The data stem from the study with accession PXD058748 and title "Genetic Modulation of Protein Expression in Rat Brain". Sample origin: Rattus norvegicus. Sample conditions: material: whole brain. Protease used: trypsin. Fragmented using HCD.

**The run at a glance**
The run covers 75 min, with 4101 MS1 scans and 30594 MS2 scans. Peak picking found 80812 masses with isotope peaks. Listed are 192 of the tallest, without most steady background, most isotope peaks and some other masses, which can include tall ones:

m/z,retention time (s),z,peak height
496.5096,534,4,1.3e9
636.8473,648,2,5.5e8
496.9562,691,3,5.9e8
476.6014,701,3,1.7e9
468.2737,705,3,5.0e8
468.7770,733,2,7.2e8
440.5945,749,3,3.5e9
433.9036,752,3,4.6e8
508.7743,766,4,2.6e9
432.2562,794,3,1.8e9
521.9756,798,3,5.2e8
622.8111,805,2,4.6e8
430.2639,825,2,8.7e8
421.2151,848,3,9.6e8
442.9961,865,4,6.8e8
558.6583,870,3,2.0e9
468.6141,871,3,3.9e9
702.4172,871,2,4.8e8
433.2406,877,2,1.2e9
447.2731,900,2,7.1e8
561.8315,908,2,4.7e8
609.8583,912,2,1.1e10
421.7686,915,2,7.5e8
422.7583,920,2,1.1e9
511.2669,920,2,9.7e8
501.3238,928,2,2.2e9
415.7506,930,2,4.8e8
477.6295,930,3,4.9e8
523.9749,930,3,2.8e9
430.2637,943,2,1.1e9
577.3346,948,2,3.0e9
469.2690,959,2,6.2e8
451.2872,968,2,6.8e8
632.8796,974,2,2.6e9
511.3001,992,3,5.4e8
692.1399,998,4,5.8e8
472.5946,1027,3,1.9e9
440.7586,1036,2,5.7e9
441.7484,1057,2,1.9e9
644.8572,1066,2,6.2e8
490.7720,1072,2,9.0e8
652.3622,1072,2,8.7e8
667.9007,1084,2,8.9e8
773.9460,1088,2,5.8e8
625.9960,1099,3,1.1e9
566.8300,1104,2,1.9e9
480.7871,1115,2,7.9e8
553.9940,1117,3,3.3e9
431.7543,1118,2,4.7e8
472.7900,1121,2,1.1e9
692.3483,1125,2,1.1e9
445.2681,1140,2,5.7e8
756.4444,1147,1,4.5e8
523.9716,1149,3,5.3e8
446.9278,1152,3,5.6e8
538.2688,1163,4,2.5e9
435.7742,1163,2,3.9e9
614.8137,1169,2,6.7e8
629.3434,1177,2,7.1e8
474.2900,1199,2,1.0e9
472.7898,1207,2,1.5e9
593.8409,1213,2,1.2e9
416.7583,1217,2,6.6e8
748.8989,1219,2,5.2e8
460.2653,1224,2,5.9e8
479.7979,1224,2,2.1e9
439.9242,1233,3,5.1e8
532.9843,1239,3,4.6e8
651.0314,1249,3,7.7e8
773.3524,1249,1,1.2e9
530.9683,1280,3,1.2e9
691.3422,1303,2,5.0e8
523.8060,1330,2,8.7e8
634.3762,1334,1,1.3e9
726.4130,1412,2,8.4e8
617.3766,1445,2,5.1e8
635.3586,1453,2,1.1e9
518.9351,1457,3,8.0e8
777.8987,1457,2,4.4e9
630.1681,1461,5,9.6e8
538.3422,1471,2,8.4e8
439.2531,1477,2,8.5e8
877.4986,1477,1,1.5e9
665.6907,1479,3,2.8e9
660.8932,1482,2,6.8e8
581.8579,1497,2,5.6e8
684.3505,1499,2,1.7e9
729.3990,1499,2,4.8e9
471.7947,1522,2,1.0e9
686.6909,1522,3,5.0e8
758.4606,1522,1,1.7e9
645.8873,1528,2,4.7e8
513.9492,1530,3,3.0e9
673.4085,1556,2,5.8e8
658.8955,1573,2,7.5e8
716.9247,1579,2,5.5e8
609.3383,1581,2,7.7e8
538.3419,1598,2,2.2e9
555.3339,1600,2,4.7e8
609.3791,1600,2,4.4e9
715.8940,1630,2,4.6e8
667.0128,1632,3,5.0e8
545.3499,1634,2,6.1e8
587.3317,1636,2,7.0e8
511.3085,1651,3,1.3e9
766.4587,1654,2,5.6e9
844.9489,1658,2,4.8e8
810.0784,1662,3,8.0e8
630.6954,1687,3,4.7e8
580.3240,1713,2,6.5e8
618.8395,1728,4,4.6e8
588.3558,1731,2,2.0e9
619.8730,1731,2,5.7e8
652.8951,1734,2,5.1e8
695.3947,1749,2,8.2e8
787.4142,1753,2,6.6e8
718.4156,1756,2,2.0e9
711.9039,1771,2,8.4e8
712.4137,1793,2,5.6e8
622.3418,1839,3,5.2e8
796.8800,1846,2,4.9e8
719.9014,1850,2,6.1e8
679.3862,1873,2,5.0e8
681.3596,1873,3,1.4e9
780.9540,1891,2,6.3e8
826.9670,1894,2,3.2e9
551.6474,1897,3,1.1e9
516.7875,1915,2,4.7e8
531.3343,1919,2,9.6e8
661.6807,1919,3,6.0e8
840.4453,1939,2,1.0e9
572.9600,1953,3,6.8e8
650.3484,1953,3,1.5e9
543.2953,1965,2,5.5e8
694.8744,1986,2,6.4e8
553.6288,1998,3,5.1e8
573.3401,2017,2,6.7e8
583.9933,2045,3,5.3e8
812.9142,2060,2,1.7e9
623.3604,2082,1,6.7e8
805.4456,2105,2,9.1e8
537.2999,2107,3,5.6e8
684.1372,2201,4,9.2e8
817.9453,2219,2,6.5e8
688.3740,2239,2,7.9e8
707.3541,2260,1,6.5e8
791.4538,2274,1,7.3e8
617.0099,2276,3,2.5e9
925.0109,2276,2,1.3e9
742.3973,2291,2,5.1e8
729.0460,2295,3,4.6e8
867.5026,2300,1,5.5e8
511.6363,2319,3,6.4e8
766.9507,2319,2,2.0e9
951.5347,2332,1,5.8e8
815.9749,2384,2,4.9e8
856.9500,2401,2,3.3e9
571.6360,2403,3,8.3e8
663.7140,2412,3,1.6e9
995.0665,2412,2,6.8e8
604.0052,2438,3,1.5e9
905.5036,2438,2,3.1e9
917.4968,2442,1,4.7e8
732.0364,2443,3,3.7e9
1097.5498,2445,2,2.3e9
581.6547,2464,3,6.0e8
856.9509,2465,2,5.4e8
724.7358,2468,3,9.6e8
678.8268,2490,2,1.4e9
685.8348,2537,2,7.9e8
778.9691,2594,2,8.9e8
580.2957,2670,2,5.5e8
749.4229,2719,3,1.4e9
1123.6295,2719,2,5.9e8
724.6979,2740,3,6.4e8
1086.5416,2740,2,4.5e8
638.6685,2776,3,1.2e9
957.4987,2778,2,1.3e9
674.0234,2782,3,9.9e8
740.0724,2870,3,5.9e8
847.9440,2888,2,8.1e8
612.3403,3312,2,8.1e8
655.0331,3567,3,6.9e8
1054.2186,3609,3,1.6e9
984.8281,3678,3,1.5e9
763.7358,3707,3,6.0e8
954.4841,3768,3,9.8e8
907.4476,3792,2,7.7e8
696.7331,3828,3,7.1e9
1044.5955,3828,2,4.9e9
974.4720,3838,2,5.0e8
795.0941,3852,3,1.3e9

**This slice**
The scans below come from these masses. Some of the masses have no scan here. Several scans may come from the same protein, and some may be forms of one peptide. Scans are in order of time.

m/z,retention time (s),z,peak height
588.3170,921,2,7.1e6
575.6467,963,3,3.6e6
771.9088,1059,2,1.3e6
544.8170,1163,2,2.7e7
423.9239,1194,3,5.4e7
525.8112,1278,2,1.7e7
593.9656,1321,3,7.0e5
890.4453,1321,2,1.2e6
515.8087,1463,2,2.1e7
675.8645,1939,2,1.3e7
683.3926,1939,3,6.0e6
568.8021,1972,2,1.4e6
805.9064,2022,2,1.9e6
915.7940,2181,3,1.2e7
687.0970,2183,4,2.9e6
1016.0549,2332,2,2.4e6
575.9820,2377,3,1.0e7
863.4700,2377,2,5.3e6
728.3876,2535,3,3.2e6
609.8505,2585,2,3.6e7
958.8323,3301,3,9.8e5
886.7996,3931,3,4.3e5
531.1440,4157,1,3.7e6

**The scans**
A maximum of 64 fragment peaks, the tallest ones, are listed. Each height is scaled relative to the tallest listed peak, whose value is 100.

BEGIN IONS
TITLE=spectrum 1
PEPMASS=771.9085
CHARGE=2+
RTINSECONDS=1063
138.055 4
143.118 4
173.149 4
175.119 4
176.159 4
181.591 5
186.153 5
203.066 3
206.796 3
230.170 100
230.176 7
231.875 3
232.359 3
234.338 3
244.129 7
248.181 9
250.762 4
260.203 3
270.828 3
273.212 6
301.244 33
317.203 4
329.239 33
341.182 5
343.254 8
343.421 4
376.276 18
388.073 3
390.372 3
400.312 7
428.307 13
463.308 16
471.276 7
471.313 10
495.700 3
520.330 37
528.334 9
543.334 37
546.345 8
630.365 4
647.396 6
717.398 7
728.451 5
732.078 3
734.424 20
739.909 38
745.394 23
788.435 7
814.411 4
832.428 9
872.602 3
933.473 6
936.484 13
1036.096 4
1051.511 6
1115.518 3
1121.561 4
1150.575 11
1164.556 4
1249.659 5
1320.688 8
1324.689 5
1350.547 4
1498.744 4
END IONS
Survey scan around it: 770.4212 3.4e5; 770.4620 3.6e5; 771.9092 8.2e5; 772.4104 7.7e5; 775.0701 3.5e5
Peptide candidates:
#1 (tmt)-VVDSDSTM(ox)SK(tmt): 0.99
Protein: Amyloid beta precursor like protein 2 (Aplp2, P15943)
Matched peaks:
- cleaved tag, 230.17
- a1, 301.24
- b1, 329.24
- y1, 376.28
- a2, 400.31
- b2, 428.31
- y2, 463.31
- b3, 543.33
- y3-64, 546.35
- b4, 630.37
- y4-64, 647.40
- a5, 717.40
- y5-64, 734.42
- precursor-64^2, 739.91
- b5, 745.39
- b6-18, 814.41
- b6, 832.43
- b7, 933.47
- y7-64, 936.48
- y8-64, 1051.51
- y8, 1115.52
- y9-64, 1150.58

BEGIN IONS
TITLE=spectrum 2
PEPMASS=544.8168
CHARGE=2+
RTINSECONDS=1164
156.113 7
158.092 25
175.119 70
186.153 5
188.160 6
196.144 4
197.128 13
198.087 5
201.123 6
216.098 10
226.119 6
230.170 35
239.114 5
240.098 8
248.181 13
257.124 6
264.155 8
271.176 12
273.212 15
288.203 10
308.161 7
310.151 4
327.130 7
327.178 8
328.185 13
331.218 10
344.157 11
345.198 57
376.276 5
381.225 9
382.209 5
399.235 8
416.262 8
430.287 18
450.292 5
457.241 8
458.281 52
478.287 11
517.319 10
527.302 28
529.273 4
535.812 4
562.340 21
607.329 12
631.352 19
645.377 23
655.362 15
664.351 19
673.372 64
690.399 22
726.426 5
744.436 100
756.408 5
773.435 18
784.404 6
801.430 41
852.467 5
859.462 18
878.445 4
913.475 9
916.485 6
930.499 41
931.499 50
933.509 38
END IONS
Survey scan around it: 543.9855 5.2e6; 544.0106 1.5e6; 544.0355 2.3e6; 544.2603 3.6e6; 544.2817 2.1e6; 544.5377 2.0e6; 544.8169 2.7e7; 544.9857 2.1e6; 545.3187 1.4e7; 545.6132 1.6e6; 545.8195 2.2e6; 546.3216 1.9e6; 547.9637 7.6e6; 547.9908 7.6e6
Peptide candidates:
#1 (tmt)-DLSQQIR: 0.95
Protein: Nucleoprotein TPR (Tpr, F1MA98)
Matched peaks:
- y1-17, 158.09
- y1, 175.12
- internal-SQ-18, 198.09
- internal-LS, 201.12
- internal-SQ, 216.10
- cleaved tag, 230.17
- internal-QQ, 257.12
- y2-17, 271.18
- y2, 288.20
- internal-SQQ, 344.16
- b1, 345.20
- y3-17, 399.24
- y3, 416.26
- a2, 430.29
- internal-LSQQ, 457.24
- b2, 458.28
- a3, 517.32
- b3-18, 527.30
- precursor-18^2, 535.81
- y5, 631.35
- a4, 645.38
- b4-18, 655.36
- b4, 673.37
- y6-18, 726.43
- y6, 744.44
- a5, 773.44
- b5-17, 784.40
- b5, 801.43

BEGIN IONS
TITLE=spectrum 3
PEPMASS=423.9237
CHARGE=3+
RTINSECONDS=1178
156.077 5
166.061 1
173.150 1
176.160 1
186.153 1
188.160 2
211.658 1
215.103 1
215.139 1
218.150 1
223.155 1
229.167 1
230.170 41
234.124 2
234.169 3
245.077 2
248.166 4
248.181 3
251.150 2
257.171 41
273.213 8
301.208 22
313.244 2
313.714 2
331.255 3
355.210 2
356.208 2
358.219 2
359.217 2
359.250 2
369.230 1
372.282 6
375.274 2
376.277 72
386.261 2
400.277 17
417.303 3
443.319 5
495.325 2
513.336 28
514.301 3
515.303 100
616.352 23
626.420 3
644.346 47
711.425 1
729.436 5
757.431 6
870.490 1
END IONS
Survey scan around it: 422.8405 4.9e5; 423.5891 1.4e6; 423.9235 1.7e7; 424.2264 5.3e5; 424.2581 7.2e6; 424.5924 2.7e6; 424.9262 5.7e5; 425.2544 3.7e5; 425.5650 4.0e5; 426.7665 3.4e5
Peptide candidates:
#1 (tmt)-AVDELHK(tmt): 0.99
Protein: Nucleoprotein TPR (Tpr, F1MA98)
Matched peaks:
- internal-VD, 215.10
- internal-LH-28, 223.16
- cleaved tag, 230.17
- internal-DE, 245.08
- internal-LH, 251.15
- y2^2, 257.17
- a1, 273.21
- b1, 301.21
- y3^2, 313.71
- y1-17, 359.25
- y4-18^2, 369.23
- a2, 372.28
- y1, 376.28
- b2, 400.28
- y2-18, 495.33
- y2, 513.34
- b3, 515.30
- a4, 616.35
- y3, 626.42
- b4, 644.35
- a5, 729.44
- b5, 757.43
- y5, 870.49

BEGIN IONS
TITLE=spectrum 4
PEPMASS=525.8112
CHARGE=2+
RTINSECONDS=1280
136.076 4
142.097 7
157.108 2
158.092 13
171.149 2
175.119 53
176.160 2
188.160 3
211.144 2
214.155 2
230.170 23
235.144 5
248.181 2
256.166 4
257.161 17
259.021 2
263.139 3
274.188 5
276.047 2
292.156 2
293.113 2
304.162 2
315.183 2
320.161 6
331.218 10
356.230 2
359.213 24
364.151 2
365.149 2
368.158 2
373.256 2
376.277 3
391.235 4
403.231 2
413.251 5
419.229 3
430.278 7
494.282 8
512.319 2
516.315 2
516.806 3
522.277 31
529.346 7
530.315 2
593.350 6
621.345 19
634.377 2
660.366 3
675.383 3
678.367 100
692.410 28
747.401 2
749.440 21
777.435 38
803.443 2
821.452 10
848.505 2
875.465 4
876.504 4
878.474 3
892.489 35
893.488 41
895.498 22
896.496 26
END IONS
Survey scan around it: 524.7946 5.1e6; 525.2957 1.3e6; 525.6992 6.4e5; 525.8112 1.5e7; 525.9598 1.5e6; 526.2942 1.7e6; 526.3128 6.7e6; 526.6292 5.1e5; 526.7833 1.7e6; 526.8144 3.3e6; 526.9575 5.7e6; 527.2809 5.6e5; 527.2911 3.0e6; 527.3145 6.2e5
Peptide candidates:
#1 (tmt)-EYVGVVR: 0.99
Protein: H/ACA ribonucleoprotein complex subunit DKC1 (Dkc1, P40615)
Matched peaks:
- imm(Y), 136.08
- y1-18, 157.11
- y1-17, 158.09
- y1, 175.12
- cleaved tag, 230.17
- internal-YV-28, 235.14
- internal-VGV, 256.17
- y2-17, 257.16
- internal-YV, 263.14
- y2, 274.19
- internal-YVG, 320.16
- a1, 331.22
- y3-17, 356.23
- b1, 359.21
- y3, 373.26
- y4-17, 413.25
- internal-YVGV, 419.23
- y4, 430.28
- a2, 494.28
- y5-17, 512.32
- precursor-18^2, 516.81
- b2, 522.28
- y5, 529.35
- a3, 593.35
- b3, 621.35
- y6-17, 675.38
- b4, 678.37
- y6, 692.41
- a5, 749.44
- b5, 777.44
- a6, 848.51
- b6, 876.50

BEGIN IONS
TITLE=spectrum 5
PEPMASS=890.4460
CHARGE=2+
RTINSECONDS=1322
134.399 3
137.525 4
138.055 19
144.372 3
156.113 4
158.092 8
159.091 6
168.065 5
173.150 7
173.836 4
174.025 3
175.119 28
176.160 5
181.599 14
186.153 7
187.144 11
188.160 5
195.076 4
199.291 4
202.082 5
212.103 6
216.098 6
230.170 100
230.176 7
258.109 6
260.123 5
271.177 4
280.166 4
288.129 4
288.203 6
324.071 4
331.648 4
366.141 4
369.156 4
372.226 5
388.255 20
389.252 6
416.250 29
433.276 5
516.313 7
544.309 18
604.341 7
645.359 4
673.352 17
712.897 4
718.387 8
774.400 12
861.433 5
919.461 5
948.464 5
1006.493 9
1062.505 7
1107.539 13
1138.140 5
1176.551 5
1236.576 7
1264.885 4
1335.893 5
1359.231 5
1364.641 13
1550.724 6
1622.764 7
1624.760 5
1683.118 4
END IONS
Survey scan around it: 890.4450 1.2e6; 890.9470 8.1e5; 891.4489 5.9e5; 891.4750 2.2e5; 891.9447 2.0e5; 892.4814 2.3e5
Peptide candidates:
#1 (tmt)-WQETSSNNSQTLR: 0.99
Protein: Intraflagellar transport protein 122 homolog (Ift122, A0ABK0LHF1)
Matched peaks:
- y1-17, 158.09
- imm(W), 159.09
- y1, 175.12
- internal-SN, 202.08
- internal-SQ, 216.10
- cleaved tag, 230.17
- internal-QE, 258.11
- y2-17, 271.18
- y2, 288.20
- y3-17, 372.23
- a1, 388.26
- y3, 389.25
- b1, 416.25
- a2, 516.31
- b2, 544.31
- y5, 604.34
- a3, 645.36
- b3, 673.35
- y6, 718.39
- b4, 774.40
- b5, 861.43
- y8, 919.46
- b6, 948.46
- y9, 1006.49
- b7, 1062.51
- y10, 1107.54
- b8, 1176.55
- y11, 1236.58
- y12, 1364.64

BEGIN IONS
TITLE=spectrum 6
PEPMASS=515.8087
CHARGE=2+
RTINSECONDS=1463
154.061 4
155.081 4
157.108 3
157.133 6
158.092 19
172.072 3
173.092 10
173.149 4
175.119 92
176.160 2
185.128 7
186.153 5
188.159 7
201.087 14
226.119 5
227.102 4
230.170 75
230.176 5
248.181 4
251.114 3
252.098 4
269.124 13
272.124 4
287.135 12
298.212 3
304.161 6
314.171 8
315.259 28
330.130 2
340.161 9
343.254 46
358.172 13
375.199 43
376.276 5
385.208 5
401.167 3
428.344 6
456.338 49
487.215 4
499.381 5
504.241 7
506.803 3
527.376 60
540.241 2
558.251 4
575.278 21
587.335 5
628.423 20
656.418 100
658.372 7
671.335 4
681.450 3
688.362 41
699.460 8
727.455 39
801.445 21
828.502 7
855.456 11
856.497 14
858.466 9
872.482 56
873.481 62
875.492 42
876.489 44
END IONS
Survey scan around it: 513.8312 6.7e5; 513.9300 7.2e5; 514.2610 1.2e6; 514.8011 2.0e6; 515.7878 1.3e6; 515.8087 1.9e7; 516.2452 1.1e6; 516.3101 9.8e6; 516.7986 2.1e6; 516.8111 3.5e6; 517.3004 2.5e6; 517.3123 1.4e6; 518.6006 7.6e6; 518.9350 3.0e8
Peptide candidates:
#1 (tmt)-LLAEAER: 0.90
#2 (tmt)-ILAEAER: 0.10
Protein: Alpha-soluble NSF attachment protein (Napa, P54921)
Matched peaks (best match):
- y1-18, 157.11
- internal-LA-28, 157.13
- y1-17, 158.09
- internal-AE-28, 173.09
- y1, 175.12
- internal-LA, 185.13
- internal-AE, 201.09
- cleaved tag, 230.17
- internal-AEA, 272.12
- y2-17, 287.14
- y2, 304.16
- internal-LAE, 314.17
- a1, 315.26
- internal-EAE, 330.13
- b1, 343.25
- y3-17, 358.17
- y3, 375.20
- internal-LAEA, 385.21
- internal-AEAE, 401.17
- a2, 428.34
- b2, 456.34
- y4-17, 487.22
- a3, 499.38
- y4, 504.24
- precursor-18^2, 506.80
- b3, 527.38
- y5-17, 558.25
- y5, 575.28
- a4, 628.42
- b4, 656.42
- y6-17, 671.34
- y6, 688.36
- a5, 699.46
- b5, 727.46
- a6, 828.50
- b6, 856.50

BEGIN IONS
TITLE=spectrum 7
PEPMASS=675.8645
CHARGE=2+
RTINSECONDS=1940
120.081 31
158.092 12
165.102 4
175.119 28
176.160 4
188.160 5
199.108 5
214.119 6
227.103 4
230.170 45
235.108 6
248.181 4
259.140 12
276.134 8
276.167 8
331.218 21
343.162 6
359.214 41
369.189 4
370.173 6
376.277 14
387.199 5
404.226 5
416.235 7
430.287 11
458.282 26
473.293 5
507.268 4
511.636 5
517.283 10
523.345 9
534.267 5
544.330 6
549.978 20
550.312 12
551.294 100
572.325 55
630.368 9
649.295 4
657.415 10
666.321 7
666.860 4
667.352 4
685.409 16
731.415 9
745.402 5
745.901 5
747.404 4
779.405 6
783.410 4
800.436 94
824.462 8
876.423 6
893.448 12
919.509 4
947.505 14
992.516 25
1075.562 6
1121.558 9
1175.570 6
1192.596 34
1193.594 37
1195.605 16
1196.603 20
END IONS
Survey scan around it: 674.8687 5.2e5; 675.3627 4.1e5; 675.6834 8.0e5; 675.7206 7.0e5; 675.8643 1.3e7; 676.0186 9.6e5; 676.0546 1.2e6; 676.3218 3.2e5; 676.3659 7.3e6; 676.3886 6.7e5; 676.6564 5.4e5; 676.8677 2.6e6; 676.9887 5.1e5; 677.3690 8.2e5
Peptide candidates:
#1 (tmt)-EVNIDFQTR: 0.99
Protein: Regulator of G-protein signaling 8 (Rgs8, P49804)
Matched peaks:
- imm(F), 120.08
- y1-17, 158.09
- y1, 175.12
- internal-VN, 214.12
- cleaved tag, 230.17
- y2-17, 259.14
- internal-FQ, 276.13
- y2, 276.17
- a1, 331.22
- internal-NID, 343.16
- b1, 359.21
- y3-17, 387.20
- y3, 404.23
- a2, 430.29
- b2, 458.28
- y4-17, 534.27
- a3, 544.33
- y4, 551.29
- b3, 572.33
- y5-17, 649.30
- a4, 657.42
- y5, 666.32
- precursor-18^2, 666.86
- precursor-17^2, 667.35
- b4, 685.41
- y6, 779.41
- b5-17, 783.41
- b5, 800.44
- y7-17, 876.42
- y7, 893.45
- a6, 919.51
- b6, 947.51
- y8, 992.52
- b7, 1075.56

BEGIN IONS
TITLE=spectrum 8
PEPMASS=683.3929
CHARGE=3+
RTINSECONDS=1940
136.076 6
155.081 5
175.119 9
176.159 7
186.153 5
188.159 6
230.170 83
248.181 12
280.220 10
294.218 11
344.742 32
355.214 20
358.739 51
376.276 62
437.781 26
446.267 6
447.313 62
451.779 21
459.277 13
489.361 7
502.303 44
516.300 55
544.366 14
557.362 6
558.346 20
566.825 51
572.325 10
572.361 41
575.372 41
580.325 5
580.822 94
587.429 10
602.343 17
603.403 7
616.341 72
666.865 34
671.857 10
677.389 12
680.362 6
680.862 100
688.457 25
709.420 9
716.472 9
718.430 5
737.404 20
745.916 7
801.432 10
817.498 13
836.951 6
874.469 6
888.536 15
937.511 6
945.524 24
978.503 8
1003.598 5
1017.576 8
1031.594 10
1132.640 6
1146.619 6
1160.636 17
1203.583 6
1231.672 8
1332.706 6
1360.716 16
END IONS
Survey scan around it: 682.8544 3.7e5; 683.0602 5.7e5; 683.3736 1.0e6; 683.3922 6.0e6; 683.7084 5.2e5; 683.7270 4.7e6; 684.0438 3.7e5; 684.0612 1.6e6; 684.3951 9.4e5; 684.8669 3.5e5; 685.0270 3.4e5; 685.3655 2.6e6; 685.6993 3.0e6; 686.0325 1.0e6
Peptide candidates:
#1 (tmt)-K(tmt)EWEEAELQAK(tmt): 0.99
Protein: Amyloid beta precursor like protein 2 (Aplp2, P15943)
Matched peaks:
- cleaved tag, 230.17
- b1^2, 294.22
- b2^2, 358.74
- y1, 376.28
- y2, 447.31
- b3^2, 451.78
- b4^2, 516.30
- y3-18, 557.36
- y3-17, 558.35
- y3, 575.37
- b5^2, 580.82
- b1, 587.43
- b6^2, 616.34
- b7-18^2, 671.86
- precursor-18^3, 677.39
- b7^2, 680.86
- y4, 688.46
- b2, 716.47
- b8^2, 737.40
- b9^2, 801.43
- y5, 817.50
- b10^2, 836.95
- y6, 888.54
- a4, 1003.60
- y7, 1017.58
- b4, 1031.59
- a5, 1132.64
- y8, 1146.62
- b5, 1160.64
- b6, 1231.67
- y9, 1332.71
- b7, 1360.72
Looks chimeric with: (tmt)-TAGLHVTEYEDNLK(tmt) [z=3] - b3 459.28, y2 489.36, b4 572.36, y3 603.40, b5 709.42, y4 718.43

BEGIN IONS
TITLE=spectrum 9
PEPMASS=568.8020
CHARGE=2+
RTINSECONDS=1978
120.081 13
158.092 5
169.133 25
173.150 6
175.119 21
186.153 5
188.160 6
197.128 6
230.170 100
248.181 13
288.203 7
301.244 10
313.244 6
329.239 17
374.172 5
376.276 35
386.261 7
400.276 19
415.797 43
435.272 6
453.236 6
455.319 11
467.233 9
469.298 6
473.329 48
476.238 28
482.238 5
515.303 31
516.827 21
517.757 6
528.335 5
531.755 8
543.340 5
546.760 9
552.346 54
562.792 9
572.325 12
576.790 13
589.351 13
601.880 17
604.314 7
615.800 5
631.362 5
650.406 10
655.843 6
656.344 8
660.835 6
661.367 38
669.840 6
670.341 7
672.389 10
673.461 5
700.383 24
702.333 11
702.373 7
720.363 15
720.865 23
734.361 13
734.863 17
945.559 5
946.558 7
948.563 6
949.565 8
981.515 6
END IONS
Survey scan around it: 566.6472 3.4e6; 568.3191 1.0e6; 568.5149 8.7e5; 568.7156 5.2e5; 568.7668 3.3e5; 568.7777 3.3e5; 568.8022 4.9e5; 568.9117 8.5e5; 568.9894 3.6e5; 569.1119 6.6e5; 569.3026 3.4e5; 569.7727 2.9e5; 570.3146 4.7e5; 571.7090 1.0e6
Peptide candidates:
#1 (tmt)-MDPEFIR: 0.90
Protein: Protein kintoun (Dnaaf2, Q5FVL7)
Matched peaks:
- imm(F), 120.08
- y1-17, 158.09
- y1, 175.12
- cleaved tag, 230.17
- y2, 288.20
- y3, 435.27
- b2, 476.24
- y5, 661.37
- b4, 702.33

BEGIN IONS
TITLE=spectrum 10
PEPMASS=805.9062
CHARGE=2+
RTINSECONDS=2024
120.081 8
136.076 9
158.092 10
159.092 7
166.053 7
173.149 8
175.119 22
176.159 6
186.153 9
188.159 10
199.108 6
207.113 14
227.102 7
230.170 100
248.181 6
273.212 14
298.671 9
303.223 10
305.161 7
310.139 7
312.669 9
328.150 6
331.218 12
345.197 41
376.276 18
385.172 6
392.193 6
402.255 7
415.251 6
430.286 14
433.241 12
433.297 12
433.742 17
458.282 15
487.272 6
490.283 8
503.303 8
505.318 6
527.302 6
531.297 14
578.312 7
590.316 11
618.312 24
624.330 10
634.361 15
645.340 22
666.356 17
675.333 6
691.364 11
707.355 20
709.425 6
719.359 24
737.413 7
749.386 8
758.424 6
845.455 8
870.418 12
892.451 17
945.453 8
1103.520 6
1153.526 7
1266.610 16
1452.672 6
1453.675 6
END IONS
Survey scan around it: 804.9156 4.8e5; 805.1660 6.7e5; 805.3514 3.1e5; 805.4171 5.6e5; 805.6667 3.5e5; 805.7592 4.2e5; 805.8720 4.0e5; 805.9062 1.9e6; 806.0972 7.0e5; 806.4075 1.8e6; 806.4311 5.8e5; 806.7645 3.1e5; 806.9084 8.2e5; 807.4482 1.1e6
Peptide candidates:
#1 (tmt)-DLC(cam)TPETGVSFR: 0.99
Protein: Proto-oncogene tyrosine-protein kinase receptor Ret (Ret, G3V9H8)
Matched peaks:
- imm(F), 120.08
- y1-17, 158.09
- y1, 175.12
- cleaved tag, 230.17
- y2-17, 305.16
- internal-TPE-18, 310.14
- internal-TPE, 328.15
- b1, 345.20
- internal-PETG, 385.17
- y3-17, 392.19
- a2, 430.29
- b2, 458.28
- a3, 590.32
- b3, 618.31
- y6, 666.36
- a4, 691.36
- b4, 719.36
- y8, 892.45
- b6, 945.45
- b8, 1103.52
- y10, 1153.53
- y11, 1266.61

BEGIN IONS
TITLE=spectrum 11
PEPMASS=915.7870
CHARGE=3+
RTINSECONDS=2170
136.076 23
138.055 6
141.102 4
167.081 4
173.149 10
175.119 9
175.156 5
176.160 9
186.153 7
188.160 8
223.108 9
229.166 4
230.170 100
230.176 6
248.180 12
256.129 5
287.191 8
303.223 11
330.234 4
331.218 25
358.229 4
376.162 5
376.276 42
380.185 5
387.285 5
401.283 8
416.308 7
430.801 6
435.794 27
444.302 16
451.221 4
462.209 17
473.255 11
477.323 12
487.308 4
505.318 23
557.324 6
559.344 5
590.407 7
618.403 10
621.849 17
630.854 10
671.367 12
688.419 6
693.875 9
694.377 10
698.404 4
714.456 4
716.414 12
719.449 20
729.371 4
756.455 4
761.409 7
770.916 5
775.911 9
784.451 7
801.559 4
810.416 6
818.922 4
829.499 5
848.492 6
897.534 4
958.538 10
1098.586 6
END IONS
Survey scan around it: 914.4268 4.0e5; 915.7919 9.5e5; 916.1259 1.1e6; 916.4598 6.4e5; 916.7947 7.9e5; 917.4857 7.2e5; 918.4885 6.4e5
Peptide candidates:
#1 (tmt)-TIQGSIEYSC(cam)PASNEC(cam)EITK(tmt): 0.90
Protein: Steroid hormone receptor ERR1 (Esrra, Q5QJV7)
Matched peaks:
- imm(Y), 136.08
- cleaved tag, 230.17
- internal-PAS, 256.13
- y3-17^2, 287.19
- a1, 303.22
- b1, 331.22
- y1, 376.28
- a2, 416.31
- b2, 444.30
- y2, 477.32
- y3, 590.41
- a5, 688.42
- b5-18, 698.40
- b5, 716.41
- y4, 719.45
- b6, 829.50
- b7, 958.54

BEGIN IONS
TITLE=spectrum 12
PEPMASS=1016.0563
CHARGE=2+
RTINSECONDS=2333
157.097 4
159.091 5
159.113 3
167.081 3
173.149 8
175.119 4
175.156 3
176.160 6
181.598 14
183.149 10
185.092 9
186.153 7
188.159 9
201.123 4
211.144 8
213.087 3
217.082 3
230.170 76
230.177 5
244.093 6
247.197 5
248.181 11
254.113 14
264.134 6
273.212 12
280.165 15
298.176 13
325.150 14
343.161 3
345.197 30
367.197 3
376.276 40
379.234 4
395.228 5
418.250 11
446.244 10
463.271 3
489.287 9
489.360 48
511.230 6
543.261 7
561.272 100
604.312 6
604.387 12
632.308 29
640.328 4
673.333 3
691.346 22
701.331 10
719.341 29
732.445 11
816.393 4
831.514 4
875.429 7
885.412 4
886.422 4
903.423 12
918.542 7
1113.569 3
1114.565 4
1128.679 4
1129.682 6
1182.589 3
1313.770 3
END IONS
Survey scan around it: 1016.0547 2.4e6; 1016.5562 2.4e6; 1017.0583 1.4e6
Peptide candidates:
#1 (tmt)-DTDASPSPLSVQDLK(tmt): 0.99
Protein: SURP and G-patch domain-containing protein 1 (Sugp1, Q68FU8)
Matched peaks:
- internal-SP-28, 157.10
- internal-SP-18, 167.08
- internal-PL-28, 183.15
- internal-SP, 185.09
- internal-LS, 201.12
- internal-PL, 211.14
- internal-TD, 217.08
- cleaved tag, 230.17
- internal-QD, 244.09
- internal-SPL-18, 280.17
- internal-SPL, 298.18
- internal-VQD, 343.16
- b1, 345.20
- y1, 376.28
- internal-PSPL, 395.23
- a2, 418.25
- b2, 446.24
- y2, 489.36
- b3-18, 543.26
- b3, 561.27
- a4, 604.31
- y3, 604.39
- b4, 632.31
- internal-PLSVQD, 640.33
- a5, 691.35
- b5-18, 701.33
- b5, 719.34
- y4, 732.45
- b6, 816.39
- y5, 831.51
- a7, 875.43
- b7-18, 885.41
- b7-18 13C, 886.42
- b7, 903.42
- y6, 918.54
- b9, 1113.57
- b9 13C, 1114.57
- y8, 1128.68
- b10-18, 1182.59

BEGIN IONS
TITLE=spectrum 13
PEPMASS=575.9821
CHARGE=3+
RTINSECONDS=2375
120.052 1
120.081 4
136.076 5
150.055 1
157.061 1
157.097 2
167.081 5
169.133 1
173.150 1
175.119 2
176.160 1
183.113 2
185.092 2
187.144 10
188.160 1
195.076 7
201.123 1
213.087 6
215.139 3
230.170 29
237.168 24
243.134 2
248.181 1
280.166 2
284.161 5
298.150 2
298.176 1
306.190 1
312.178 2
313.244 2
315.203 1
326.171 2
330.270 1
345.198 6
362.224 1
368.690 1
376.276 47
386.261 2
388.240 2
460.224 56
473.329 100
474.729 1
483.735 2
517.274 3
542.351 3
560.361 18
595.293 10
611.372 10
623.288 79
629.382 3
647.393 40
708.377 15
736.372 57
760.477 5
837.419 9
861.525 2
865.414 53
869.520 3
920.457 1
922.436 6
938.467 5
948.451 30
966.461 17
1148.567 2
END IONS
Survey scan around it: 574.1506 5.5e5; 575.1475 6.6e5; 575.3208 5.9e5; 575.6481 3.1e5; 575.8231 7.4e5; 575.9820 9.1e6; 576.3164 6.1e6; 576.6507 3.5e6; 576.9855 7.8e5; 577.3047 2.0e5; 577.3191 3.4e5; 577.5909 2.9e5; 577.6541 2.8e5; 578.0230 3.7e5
Peptide candidates:
#1 (tmt)-DDYLETLSSPK(tmt): 0.99
Protein: SH3-containing GRB2-like protein 3-interacting protein 1 (Sgip1, P0DJJ3)
Matched peaks:
- imm(Y), 136.08
- internal-SP-28, 157.10
- internal-SP-18, 167.08
- internal-LS-18, 183.11
- internal-SP, 185.09
- internal-TL-28, 187.14
- internal-LS, 201.12
- internal-TL, 215.14
- cleaved tag, 230.17
- y2^2, 237.17
- internal-LE, 243.13
- b1, 345.20
- y1, 376.28
- b2, 460.22
- y2, 473.33
- y3-18, 542.35
- y3, 560.36
- a3, 595.29
- b3, 623.29
- y4-18, 629.38
- y4, 647.39
- a4, 708.38
- b4, 736.37
- y5, 760.48
- a5, 837.42
- y6, 861.53
- b5, 865.41
- a6, 938.47
- b6-18, 948.45
- b6, 966.46
- b8-18, 1148.57

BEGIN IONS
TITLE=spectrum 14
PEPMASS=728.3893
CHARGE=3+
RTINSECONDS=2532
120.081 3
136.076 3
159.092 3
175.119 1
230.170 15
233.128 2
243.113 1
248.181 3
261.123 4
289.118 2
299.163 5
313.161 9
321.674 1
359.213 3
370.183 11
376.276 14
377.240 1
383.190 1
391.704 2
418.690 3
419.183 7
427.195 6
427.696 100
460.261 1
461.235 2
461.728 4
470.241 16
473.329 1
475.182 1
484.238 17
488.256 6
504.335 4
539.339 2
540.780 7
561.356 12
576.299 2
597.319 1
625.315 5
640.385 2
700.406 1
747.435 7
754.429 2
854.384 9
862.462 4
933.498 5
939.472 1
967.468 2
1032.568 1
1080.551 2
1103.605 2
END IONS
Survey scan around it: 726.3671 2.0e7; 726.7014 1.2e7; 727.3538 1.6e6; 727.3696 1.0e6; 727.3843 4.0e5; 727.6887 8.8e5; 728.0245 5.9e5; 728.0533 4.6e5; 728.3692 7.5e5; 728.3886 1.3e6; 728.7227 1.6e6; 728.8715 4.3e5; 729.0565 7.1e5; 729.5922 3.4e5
Peptide candidates:
#1 (tmt)-EEHNDILAVADWGQK(tmt): 0.99
Protein: Intraflagellar transport protein 122 homolog (Ift122, A0ABK0LHF1)
Matched peaks:
- imm(W), 159.09
- cleaved tag, 230.17
- b3^2, 313.16
- b1, 359.21
- b4^2, 370.18
- y1, 376.28
- b5-18^2, 418.69
- b5-17^2, 419.18
- b5^2, 427.70
- a2, 460.26
- b2-18, 470.24
- b6^2, 484.24
- b2, 488.26
- y2, 504.34
- b7^2, 540.78
- y3, 561.36
- b8^2, 576.30
- a3, 597.32
- b3, 625.32
- y4, 747.44
- b5, 854.38
- y5, 862.46
- y6, 933.50
- a6, 939.47
- b6, 967.47
- y7, 1032.57
- b7, 1080.55
- y8, 1103.61

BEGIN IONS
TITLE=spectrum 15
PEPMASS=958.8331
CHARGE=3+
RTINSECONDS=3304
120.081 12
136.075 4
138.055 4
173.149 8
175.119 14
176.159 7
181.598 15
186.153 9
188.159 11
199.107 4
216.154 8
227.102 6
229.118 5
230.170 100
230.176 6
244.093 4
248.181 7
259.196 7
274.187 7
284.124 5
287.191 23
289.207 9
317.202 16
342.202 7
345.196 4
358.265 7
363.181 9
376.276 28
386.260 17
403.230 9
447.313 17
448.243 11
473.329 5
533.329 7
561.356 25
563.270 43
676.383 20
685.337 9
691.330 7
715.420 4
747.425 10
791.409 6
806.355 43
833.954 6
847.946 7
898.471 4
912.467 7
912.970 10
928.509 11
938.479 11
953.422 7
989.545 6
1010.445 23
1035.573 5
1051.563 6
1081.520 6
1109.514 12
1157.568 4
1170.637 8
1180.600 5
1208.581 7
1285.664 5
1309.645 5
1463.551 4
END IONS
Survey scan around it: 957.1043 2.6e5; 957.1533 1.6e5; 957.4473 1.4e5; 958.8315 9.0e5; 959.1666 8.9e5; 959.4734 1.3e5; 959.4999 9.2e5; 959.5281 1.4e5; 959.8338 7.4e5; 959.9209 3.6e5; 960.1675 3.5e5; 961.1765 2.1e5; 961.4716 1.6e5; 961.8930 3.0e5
Peptide candidates:
#1 (tmt)-SMDQDFGVVK(tmt)EEIFDDNAK(tmt): 0.99
Protein: Segment polarity protein dishevelled homolog DVL-1 (Dvl1, Q9WVB9)
Matched peaks:
- imm(F), 120.08
- cleaved tag, 230.17
- internal-DQ, 244.09
- a1, 289.21
- b1, 317.20
- y1-18, 358.27
- y1, 376.28
- y2, 447.31
- b2, 448.24
- y3, 561.36
- b3, 563.27
- y4, 676.38
- b4, 691.33
- internal-VK(tmt)EE, 715.42
- y5, 791.41
- b5, 806.36
- y10^2, 833.95
- b11^2, 847.95
- b12^2, 912.47
- b12^2 13C, 912.97
- y6, 938.48
- b6, 953.42
- b7, 1010.45
- y7, 1051.56
- a8, 1081.52
- b8, 1109.51
- b16^2, 1157.57
- y8, 1180.60
- b9, 1208.58
- y9, 1309.65

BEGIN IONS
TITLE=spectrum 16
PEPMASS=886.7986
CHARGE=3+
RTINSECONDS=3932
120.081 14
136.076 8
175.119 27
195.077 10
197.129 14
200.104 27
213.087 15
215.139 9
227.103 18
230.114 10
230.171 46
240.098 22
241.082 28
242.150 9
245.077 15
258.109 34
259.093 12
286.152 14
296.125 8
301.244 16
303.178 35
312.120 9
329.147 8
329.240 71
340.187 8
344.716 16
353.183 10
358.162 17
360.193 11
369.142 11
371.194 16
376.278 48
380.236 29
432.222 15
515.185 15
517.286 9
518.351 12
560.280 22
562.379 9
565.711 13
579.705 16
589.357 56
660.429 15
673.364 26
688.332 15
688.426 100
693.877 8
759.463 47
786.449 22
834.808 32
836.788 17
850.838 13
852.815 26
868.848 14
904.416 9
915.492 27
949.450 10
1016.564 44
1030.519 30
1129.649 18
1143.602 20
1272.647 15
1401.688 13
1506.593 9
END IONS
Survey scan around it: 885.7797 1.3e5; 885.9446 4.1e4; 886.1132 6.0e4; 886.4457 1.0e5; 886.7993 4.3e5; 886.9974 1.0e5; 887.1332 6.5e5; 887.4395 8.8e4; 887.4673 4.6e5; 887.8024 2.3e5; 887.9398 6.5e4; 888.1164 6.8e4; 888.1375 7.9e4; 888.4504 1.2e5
Peptide candidates:
#1 (tmt)-VPYVAQEIQEEIDELLQEQR: 0.99
Protein: Amyloid beta precursor like protein 2 (Aplp2, P15943)
Matched peaks:
- imm(Y), 136.08
- y1, 175.12
- internal-AQ, 200.10
- internal-QE-28, 230.11
- cleaved tag, 230.17
- internal-QE-18, 240.10
- internal-EE-18, 241.08
- internal-IQ, 242.15
- internal-DE, 245.08
- internal-QE, 258.11
- internal-EE, 259.09
- y2-17, 286.15
- a1, 301.24
- y2, 303.18
- internal-AQE, 329.15
- b1, 329.24
- internal-QEI-18, 353.18
- internal-EID, 358.16
- internal-PYV, 360.19
- internal-QEI, 371.19
- y3, 432.22
- y4, 560.28
- b3, 589.36
- a4, 660.43
- y5, 673.36
- internal-PYVAQE, 688.33
- b4, 688.43
- b5, 759.46
- y6, 786.45
- y7, 915.49
- b7, 1016.56
- y8, 1030.52
- b8, 1129.65
- y9, 1143.60
- y10, 1272.65
- y11, 1401.69

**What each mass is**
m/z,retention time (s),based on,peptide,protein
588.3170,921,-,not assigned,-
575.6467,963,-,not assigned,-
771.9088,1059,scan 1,(tmt)-VVDSDSTM(ox)SK(tmt),Aplp2
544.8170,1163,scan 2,(tmt)-DLSQQIR,Tpr
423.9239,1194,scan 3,(tmt)-AVDELHK(tmt),Tpr
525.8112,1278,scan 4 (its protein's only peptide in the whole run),(tmt)-EYVGVVR,Dkc1 (rests on one peptide)
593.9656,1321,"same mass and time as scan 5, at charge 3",(tmt)-WQETSSNNSQTLR,Ift122
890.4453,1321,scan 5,(tmt)-WQETSSNNSQTLR,Ift122
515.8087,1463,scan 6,(tmt)-LLAEAER,Napa
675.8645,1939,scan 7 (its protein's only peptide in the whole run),(tmt)-EVNIDFQTR,Rgs8 (rests on one peptide)
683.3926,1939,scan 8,(tmt)-K(tmt)EWEEAELQAK(tmt),Aplp2
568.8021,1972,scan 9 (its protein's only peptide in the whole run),(tmt)-MDPEFIR,Dnaaf2 (rests on one peptide)
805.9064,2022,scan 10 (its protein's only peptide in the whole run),(tmt)-DLC(cam)TPETGVSFR,Ret (rests on one peptide)
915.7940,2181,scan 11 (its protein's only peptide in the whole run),(tmt)-TIQGSIEYSC(cam)PASNEC(cam)EITK(tmt),Esrra (rests on one peptide)
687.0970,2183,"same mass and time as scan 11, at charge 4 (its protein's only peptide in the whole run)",(tmt)-TIQGSIEYSC(cam)PASNEC(cam)EITK(tmt),Esrra (rests on one peptide)
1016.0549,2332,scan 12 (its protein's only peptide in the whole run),(tmt)-DTDASPSPLSVQDLK(tmt),Sugp1 (rests on one peptide)
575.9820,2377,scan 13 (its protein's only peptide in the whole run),(tmt)-DDYLETLSSPK(tmt),Sgip1 (rests on one peptide)
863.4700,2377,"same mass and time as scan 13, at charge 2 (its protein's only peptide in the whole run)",(tmt)-DDYLETLSSPK(tmt),Sgip1 (rests on one peptide)
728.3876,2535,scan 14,(tmt)-EEHNDILAVADWGQK(tmt),Ift122
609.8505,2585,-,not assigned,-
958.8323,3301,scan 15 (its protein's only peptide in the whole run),(tmt)-SMDQDFGVVK(tmt)EEIFDDNAK(tmt),Dvl1 (rests on one peptide)
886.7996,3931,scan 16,(tmt)-VPYVAQEIQEEIDELLQEQR,Aplp2
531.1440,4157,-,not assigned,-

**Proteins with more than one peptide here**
- Scans 1, 8 and 16: 3 peptides of Amyloid beta precursor like protein 2 (Aplp2, P15943). These scans cover residues 208-217, 412-422 and 552-571 of its 765 residues.
- Scans 2 and 3: 2 peptides of Nucleoprotein TPR (Tpr, F1MA98). These scans cover residues 306-312 and 495-501 of its 2360 residues.
- Scans 5 and 14: 2 peptides of Intraflagellar transport protein 122 homolog (Ift122, A0ABK0LHF1). These scans cover residues 259-273 and 1135-1147 of its 1252 residues.